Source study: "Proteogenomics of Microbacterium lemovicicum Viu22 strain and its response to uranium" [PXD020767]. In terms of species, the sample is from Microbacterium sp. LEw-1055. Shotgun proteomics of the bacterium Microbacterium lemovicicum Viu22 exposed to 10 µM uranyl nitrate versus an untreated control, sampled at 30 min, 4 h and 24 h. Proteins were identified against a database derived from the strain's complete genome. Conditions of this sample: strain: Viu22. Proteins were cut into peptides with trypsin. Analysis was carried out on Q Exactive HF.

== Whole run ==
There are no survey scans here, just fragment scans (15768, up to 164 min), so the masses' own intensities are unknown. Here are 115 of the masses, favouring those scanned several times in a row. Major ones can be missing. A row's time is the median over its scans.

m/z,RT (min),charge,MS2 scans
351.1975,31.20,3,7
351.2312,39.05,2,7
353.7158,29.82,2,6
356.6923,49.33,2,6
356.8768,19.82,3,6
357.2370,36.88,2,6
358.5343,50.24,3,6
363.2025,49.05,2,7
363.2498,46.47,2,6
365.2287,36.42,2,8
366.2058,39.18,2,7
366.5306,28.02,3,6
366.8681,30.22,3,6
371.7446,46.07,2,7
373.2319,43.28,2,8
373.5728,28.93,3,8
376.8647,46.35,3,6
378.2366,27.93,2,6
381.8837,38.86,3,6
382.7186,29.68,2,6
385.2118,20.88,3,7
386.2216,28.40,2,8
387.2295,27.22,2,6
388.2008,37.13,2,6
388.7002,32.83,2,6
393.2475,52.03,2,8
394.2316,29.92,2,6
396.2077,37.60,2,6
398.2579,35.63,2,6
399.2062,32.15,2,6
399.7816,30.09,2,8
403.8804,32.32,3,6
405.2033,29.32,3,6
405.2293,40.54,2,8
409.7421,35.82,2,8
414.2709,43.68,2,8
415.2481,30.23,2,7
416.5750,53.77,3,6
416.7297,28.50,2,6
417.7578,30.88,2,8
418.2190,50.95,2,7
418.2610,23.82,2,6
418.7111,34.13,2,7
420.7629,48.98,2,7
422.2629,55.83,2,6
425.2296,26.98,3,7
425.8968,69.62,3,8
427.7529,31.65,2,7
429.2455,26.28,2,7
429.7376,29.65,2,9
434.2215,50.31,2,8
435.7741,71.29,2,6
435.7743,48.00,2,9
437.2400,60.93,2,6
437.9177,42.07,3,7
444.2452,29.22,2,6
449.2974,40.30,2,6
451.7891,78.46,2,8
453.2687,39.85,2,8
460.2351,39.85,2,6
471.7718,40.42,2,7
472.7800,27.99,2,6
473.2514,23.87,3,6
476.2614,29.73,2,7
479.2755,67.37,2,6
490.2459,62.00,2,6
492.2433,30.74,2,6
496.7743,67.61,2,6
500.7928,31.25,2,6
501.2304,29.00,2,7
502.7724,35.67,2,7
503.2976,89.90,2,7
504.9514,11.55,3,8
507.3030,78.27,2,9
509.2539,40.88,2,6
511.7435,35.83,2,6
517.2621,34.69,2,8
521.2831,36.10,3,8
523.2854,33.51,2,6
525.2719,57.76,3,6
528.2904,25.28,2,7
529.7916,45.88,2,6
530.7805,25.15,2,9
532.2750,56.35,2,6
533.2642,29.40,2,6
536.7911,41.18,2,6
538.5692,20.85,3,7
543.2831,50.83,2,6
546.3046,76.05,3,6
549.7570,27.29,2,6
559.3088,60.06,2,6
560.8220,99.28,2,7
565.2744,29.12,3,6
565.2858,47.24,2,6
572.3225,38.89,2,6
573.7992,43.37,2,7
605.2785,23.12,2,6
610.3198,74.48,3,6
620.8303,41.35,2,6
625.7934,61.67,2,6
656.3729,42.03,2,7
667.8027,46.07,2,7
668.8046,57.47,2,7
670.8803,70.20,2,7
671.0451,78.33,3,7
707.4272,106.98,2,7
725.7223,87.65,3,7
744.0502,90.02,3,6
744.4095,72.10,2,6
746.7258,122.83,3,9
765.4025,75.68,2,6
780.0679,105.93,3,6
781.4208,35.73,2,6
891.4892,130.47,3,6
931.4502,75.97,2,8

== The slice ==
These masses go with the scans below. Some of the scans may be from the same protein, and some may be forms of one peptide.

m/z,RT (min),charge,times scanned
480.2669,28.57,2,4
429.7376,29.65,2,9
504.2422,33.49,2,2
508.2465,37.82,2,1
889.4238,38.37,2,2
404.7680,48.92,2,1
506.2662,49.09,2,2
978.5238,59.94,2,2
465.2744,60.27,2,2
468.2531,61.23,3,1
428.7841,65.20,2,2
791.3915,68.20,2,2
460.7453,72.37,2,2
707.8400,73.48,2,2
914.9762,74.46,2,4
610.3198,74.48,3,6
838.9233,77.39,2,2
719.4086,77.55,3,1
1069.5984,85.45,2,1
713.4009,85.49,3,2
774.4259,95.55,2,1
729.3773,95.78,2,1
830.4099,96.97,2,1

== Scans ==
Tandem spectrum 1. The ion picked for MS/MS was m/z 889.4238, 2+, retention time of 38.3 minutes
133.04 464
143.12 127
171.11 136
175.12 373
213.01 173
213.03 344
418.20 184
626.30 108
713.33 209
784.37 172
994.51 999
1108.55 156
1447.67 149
Fragment assignments:
* 175.12 = y1
* 418.20 = y4
* 626.30 = y6
* 713.33 = y7
* 784.37 = y8
* 994.51 = y10
* 1108.55 = y11
* 171.11 = b2
* 143.12 = a2
* 133.04 = Imm-C(cam)
Top candidate: AVC[Carbamidomethyl]GPANNPLASHAGADR [0.90]

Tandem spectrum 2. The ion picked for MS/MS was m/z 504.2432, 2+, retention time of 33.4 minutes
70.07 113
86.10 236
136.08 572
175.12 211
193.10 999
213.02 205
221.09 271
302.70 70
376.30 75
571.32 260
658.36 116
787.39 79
Fragment assignments:
* 175.12 = y1
* 571.32 = y5
* 658.36 = y6
* 787.39 = y7
* 221.09 = b2
* 193.10 = a2
* 70.07 = Imm-P
* 86.10 = Imm-L/I
* 136.08 = Imm-Y
Top candidate: GYESPAIDR [0.99]

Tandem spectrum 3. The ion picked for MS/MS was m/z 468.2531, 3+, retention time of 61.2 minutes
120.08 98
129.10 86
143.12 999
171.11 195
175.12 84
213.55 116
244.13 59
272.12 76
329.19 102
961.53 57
Fragment assignments:
* 175.12 = y1
* 329.19 = y3
* 961.53 = y8
* 171.11 = b2
* 143.12 = a2
* 244.13 = int. GVS
* 272.12 = int. VDG
* 120.08 = Imm-F
Top candidate: AVDGVSFELRPGR [0.90]

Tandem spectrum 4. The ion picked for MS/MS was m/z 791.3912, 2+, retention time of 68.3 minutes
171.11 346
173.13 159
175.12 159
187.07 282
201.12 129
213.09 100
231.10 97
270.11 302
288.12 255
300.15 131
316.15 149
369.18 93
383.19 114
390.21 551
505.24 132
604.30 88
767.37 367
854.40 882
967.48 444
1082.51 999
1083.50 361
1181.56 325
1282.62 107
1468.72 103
Fragment assignments:
* 175.12 = y1
* 390.21 = y3
* 505.24 = y4
* 604.30 = y5
* 767.37 = y6
* 854.40 = y7
* 967.48 = y8
* 1082.51 = y9
* 1282.62 = y11
* 171.11 = b2
* 300.15 = b3
* 383.19 = b4-H2O
* 173.13 = int. TV-CO
* 187.07 = int. GE
* 201.12 = int. TV
* 213.09 = int. ET-H2O
* 231.10 = int. ET
* 270.11 = int. GET-H2O
* 288.12 = int. GET
* 316.15 = int. TVD
Top candidate: IGETVDISYVDQSR [0.99]

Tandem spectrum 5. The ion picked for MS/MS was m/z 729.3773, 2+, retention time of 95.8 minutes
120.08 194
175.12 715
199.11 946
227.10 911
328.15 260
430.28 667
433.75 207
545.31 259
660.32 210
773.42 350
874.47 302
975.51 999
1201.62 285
Fragment assignments:
* 175.12 = y1
* 430.28 = y4
* 545.31 = y5
* 660.32 = y6
* 773.42 = y7
* 874.47 = y8
* 975.51 = y9
* 1201.62 = y11
* 199.11 = int. PE-CO
* 227.10 = int. PE
* 328.15 = int. PET
Top candidate: [Acetyl]-TLPETTLDDAALR [0.99]

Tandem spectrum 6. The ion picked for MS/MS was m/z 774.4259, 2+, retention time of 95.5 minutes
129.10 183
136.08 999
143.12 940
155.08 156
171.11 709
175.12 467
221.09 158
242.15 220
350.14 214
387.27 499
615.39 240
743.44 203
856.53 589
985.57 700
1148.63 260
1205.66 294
Fragment assignments:
* 175.12 = y1
* 387.27 = y3
* 615.39 = y5
* 743.44 = y6
* 856.53 = y7
* 985.57 = y8
* 1148.63 = y9
* 1205.66 = y10
* 171.11 = b2
* 242.15 = b3
* 143.12 = a2
* 221.09 = int. GY
* 350.14 = int. GYE
* 136.08 = Imm-Y
Top candidate: GLATGYEIQIDLVR [0.99]

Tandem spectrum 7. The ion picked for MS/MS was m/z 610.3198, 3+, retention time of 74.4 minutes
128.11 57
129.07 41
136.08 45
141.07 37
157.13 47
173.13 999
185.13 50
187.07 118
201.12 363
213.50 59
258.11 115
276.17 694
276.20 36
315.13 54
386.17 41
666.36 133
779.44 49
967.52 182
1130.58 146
Fragment assignments:
* 276.17 = y2
* 666.36 = y5
* 779.44 = y6
* 967.52 = y8
* 1130.58 = y9
* 201.12 = b2
* 173.13 = a2
* 129.07 = int. AG
* 157.13 = int. IA-CO
* 185.13 = int. IA
* 187.07 = int. GE
* 258.11 = int. EQ
* 315.13 = int. GEQ
* 136.08 = Imm-Y
Top candidate: SIIAGEQYSTIFKDTR [0.90]
Source protein: Sugar ABC transporter substrate-binding protein (NS220_15935, A0A147ET96, Microbacterium testaceum)

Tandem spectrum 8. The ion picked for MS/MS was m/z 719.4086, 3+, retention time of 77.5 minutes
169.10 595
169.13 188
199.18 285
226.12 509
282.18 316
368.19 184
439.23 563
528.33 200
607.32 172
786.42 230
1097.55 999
Fragment assignments:
* 528.33 = y4
* 786.42 = y6
* 1097.55 = y9
* 199.18 = a2
* 169.10 = int. PA
* 226.12 = int. PQ
* 282.18 = int. LPA
* 368.19 = int. PAGAA
* 439.23 = int. PAGAAA
Top candidate: LLPAGAAAPALLPVDEEPQRK [0.60]

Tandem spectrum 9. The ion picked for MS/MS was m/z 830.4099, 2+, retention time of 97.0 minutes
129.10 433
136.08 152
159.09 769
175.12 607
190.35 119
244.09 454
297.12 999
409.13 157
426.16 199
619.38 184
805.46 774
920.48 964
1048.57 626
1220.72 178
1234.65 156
Fragment assignments:
* 175.12 = y1
* 619.38 = y5
* 805.46 = y7
* 920.48 = y8
* 1048.57 = y9
* 1234.65 = y10
* 297.12 = b3
* 426.16 = b4
* 409.13 = b4-NH3
* 244.09 = int. NE
* 159.09 = Imm-W
Top candidate: [Gln->pyro-Glu]-QANEWKDGEALFLR [0.99]
Source protein: Single-stranded DNA-binding protein (MTE01_19330, A0A4Y3QNA6, Microbacterium testaceum)

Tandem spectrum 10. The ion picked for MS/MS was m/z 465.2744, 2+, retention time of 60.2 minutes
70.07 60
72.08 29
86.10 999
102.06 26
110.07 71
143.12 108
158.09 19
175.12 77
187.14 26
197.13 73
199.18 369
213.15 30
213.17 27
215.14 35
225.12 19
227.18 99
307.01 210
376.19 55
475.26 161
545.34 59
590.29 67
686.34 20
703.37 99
Fragment assignments:
* 175.12 = y1
* 376.19 = y4
* 475.26 = y5
* 590.29 = y6
* 703.37 = y7
* 227.18 = b2
* 158.09 = y1-NH3
* 686.34 = y7-NH3
* 199.18 = a2
* 72.08 = Imm-V
* 86.10 = Imm-L/I
Top candidate: LILDVGGSR [0.99]
Source protein: DNA-binding protein (NS220_15310, A0A147ETZ3, Microbacterium testaceum)

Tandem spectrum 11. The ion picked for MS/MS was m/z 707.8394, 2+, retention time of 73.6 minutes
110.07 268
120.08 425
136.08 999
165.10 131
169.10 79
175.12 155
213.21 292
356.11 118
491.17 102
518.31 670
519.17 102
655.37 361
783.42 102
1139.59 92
Fragment assignments:
* 175.12 = y1
* 518.31 = y4
* 655.37 = y5
* 783.42 = y6
* 356.11 = b3
* 110.07 = Imm-H
* 120.08 = Imm-F
* 136.08 = Imm-Y
Top candidate: [Gln->pyro-Glu]-QDEYLQHPVFR [0.99]

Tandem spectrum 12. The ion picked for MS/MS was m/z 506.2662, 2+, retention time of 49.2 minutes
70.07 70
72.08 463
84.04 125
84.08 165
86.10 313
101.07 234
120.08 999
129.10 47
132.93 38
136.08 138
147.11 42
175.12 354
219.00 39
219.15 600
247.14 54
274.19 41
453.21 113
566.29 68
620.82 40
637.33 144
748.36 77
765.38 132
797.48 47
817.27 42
Fragment assignments:
* 175.12 = y1
* 453.21 = y3
* 566.29 = y4
* 637.33 = y5
* 765.38 = y6
* 247.14 = b2
* 748.36 = y6-NH3
* 219.15 = a2
* 72.08 = Imm-V
* 84.04 = Imm-Q-NH3
* 86.10 = Imm-L/I
* 101.07 = Imm-Q
* 120.08 = Imm-F
* 136.08 = Imm-Y
Top candidate: FVQAIYDR [0.75]; FVQALYDR [0.20]
Mass alone cannot separate the I and L versions.
Source protein: Methionine--tRNA ligase (metG, A0A147EYG1, Microbacterium testaceum)

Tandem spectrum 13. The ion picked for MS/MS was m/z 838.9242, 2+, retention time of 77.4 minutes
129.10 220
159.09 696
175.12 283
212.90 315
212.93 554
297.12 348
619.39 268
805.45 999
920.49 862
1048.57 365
Relative to scan 9, this peptide measures about 17.03 Da heavier. The peaks in common include that scan's y1, y5, y7, y8 and y9.
Fragment assignments:
* 175.12 = y1
* 619.39 = y5
* 805.45 = y7
* 920.49 = y8
* 1048.57 = y9
* 297.12 = b3-NH3
* 159.09 = Imm-W
Top candidate: QANEWKDGEALFLR [0.90]
Source protein: Single-stranded DNA-binding protein (MTE01_19330, A0A4Y3QNA6, Microbacterium testaceum)

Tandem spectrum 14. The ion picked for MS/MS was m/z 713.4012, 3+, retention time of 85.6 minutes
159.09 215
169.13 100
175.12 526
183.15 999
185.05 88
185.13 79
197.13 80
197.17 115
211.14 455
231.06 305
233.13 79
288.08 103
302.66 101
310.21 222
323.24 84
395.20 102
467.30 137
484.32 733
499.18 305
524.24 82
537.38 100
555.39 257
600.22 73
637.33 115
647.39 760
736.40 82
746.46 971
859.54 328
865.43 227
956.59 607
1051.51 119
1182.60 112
Fragment assignments:
* 175.12 = y1
* 484.32 = y4
* 647.39 = y5
* 746.46 = y6
* 859.54 = y7
* 956.59 = y8
* 555.39 = b5
* 1182.60 = b11
* 467.30 = y4-NH3
* 211.14 = b2-NH3
* 323.24 = b3-H2O
* 537.38 = b5-H2O
* 169.13 = int. PV-CO
* 197.13 = int. PV
* 310.21 = int. PIV
* 499.18 = int. PDNGD
Top candidate: KVILTPDNGDEPIVYPVLR [0.90]

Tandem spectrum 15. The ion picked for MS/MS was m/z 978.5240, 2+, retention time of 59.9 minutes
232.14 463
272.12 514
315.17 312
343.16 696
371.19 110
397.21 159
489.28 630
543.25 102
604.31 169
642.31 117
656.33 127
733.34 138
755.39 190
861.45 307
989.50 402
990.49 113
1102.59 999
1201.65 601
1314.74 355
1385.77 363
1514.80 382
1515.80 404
Fragment assignments:
* 232.14 = y2
* 489.28 = y4
* 604.31 = y5
* 733.34 = y6
* 861.45 = y7
* 989.50 = y8
* 1102.59 = y9
* 1201.65 = y10
* 1314.74 = y11
* 1385.77 = y12
* 1514.80 = y13
* 272.12 = b3
* 343.16 = b4
* 642.31 = b7
* 755.39 = b8
* 315.17 = a4
* 371.19 = int. AVEA
* 1515.80 = y13 isotope
Top candidate: VGDAVEALVLQKEDKEGR [0.99]

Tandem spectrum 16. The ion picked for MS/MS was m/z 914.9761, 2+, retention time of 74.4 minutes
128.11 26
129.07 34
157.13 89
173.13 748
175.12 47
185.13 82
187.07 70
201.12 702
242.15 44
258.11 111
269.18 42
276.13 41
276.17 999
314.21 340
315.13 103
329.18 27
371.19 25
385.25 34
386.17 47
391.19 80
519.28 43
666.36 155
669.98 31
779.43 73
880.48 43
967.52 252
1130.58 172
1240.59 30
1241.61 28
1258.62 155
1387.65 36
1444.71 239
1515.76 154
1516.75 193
The same neutral mass as scan 7, at another charge and at about the same time. Recurring here: that scan's b2, y2, y5, y6, y8 and y9.
Fragment assignments:
* 175.12 = y1
* 276.17 = y2
* 391.19 = y3
* 519.28 = y4
* 666.36 = y5
* 779.43 = y6
* 880.48 = y7
* 967.52 = y8
* 1130.58 = y9
* 1444.71 = y12
* 1515.76 = y13
* 201.12 = b2
* 314.21 = b3
* 385.25 = b4
* 1241.61 = y10-NH3
* 173.13 = a2
* 129.07 = int. AG
* 157.13 = int. IA-CO
* 185.13 = int. IA
* 187.07 = int. GE
* 242.15 = int. IAG
* 258.11 = int. EQ
* 315.13 = int. GEQ
* 371.19 = int. IAGE
* 386.17 = int. AGEQ
Top candidate: SIIAGEQYSTIFKDTR [0.99]
Source protein: Sugar ABC transporter substrate-binding protein (NS220_15935, A0A147ET96, Microbacterium testaceum)

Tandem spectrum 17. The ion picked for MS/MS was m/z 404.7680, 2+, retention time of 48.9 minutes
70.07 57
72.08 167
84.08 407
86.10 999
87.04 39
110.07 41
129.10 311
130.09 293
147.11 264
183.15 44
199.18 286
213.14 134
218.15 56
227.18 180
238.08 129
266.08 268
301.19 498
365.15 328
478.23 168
Fragment assignments:
* 147.11 = y1
* 301.19 = y3
* 227.18 = b2
* 129.10 = y1-H2O
* 130.09 = y1-NH3
* 199.18 = a2
* 70.07 = Imm-P
* 84.08 = Imm-K-NH3
* 86.10 = Imm-L/I
Top candidate: ILAPIPGK [0.85]
Source protein: DNA translocase FtsK (MTE01_06120, A0A4Y3QI68, Microbacterium testaceum)

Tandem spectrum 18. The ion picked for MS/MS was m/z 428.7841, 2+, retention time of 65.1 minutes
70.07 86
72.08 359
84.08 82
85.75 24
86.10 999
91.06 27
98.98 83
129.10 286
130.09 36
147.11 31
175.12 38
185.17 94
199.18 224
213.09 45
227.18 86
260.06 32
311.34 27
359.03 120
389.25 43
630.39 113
Fragment assignments:
* 175.12 = y1
* 389.25 = y3
* 630.39 = y5
* 227.18 = b2
* 199.18 = a2
* 86.10 = Imm-L/I
Top candidate: LLLQTLR [0.75]

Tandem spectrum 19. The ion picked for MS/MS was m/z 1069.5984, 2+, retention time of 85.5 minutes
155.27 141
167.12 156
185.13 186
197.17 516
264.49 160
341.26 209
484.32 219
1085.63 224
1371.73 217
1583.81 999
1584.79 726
Fragment assignments:
* 484.32 = y4
* 1085.63 = y9
* 1371.73 = y12
* 1583.81 = y14
* 341.26 = b3
Top candidate: KVILTPDNGDEPIVYPVLR [0.90]

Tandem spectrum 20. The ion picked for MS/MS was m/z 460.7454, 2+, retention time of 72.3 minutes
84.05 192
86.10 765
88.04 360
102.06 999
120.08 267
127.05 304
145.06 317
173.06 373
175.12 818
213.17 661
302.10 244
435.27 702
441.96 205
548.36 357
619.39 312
Fragment assignments:
* 175.12 = y1
* 435.27 = y3
* 548.36 = y4
* 619.39 = y5
* 173.06 = b2
* 302.10 = b3
* 88.04 = a1
* 145.06 = a2
* 84.05 = Imm-E-H2O
* 86.10 = Imm-L/I
* 102.06 = Imm-E
* 120.08 = Imm-F
Top candidate: DGEALFLR [0.99]
Source protein: Single-stranded DNA-binding protein (MTE01_19330, A0A4Y3QNA6, Microbacterium testaceum)

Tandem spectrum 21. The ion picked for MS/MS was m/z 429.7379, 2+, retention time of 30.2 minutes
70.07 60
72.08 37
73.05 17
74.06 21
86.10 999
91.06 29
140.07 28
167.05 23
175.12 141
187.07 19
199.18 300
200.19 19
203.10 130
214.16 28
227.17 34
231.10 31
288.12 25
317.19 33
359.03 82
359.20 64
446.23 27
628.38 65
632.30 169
Fragment assignments:
* 175.12 = y1
* 317.19 = y3
* 446.23 = y4
* 632.30 = y6
* 227.17 = b2
* 199.18 = a2
* 187.07 = int. GE
* 86.10 = Imm-L/I
* 200.19 = a2 isotope
Top candidate: LLGEEAAR [0.95]

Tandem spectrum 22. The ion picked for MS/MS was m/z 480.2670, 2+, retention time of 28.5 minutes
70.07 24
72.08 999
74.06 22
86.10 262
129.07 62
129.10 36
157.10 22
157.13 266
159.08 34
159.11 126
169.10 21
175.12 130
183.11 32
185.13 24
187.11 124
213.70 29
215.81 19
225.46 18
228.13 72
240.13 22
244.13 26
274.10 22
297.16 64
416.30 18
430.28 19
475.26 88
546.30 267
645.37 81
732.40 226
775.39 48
Fragment assignments:
* 175.12 = y1
* 475.26 = y4
* 546.30 = y5
* 645.37 = y6
* 732.40 = y7
* 129.07 = b2
* 228.13 = b3
* 297.16 = b4-H2O
* 129.10 = int. GV-CO
* 157.10 = int. GV
* 159.11 = int. VS-CO
* 169.10 = int. VS-H2O
* 187.11 = int. VS
* 244.13 = int. GVS
* 72.08 = Imm-V
Top candidate: AGVSVANSVR [0.99]

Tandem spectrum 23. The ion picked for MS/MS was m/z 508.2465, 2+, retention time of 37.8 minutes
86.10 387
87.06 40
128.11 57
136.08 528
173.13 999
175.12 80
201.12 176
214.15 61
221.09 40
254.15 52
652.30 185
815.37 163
Fragment assignments:
* 175.12 = y1
* 652.30 = y6
* 815.37 = y7
* 201.12 = b2
* 173.13 = a2
* 221.09 = int. YG
* 86.10 = Imm-L/I
* 136.08 = Imm-Y
Top candidate: SIYGEGAYR [0.90]
Source protein: Epimerase (NS220_12000, A0A147EVW1, Microbacterium testaceum)

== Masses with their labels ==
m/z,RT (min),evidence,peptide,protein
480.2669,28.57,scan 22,AGVSVANSVR,-
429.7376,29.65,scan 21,LLGEEAAR,-
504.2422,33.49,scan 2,GYESPAIDR,-
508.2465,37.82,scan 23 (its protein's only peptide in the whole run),SIYGEGAYR,Epimerase (A0A147EVW1) (rests on one peptide)
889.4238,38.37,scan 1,AVC[Carbamidomethyl]GPANNPLASHAGADR,-
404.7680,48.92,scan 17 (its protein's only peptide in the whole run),ILAPIPGK,DNA translocase FtsK (A0A4Y3QI68) (rests on one peptide)
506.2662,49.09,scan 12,FVQAIYDR (I or L uncertain),metG
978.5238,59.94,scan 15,VGDAVEALVLQKEDKEGR,-
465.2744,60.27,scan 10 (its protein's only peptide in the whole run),LILDVGGSR,DNA-binding protein (A0A147ETZ3) (rests on one peptide)
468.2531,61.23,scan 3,AVDGVSFELRPGR,-
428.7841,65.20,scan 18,LLLQTLR (uncertain),-
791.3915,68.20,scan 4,IGETVDISYVDQSR,-
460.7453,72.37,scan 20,DGEALFLR,Single-stranded DNA-binding protein (A0A4Y3QNA6)
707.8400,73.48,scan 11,[Gln->pyro-Glu]-QDEYLQHPVFR,-
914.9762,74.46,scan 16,SIIAGEQYSTIFKDTR,Sugar ABC transporter substrate-binding protein (A0A147ET96)
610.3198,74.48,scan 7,SIIAGEQYSTIFKDTR,Sugar ABC transporter substrate-binding protein (A0A147ET96)
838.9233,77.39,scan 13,QANEWKDGEALFLR,Single-stranded DNA-binding protein (A0A4Y3QNA6)
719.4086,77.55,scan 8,LLPAGAAAPALLPVDEEPQRK (uncertain),-
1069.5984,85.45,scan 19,KVILTPDNGDEPIVYPVLR,-
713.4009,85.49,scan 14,KVILTPDNGDEPIVYPVLR,-
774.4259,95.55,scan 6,GLATGYEIQIDLVR,-
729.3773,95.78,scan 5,[Acetyl]-TLPETTLDDAALR,-
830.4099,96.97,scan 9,[Gln->pyro-Glu]-QANEWKDGEALFLR,Single-stranded DNA-binding protein (A0A4Y3QNA6)

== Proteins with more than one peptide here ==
- Scans 9, 13 and 20: 2 peptides of Single-stranded DNA-binding protein (MTE01_19330, A0A4Y3QNA6, Microbacterium testaceum). These scans cover residues 43-56 of its 174 residues.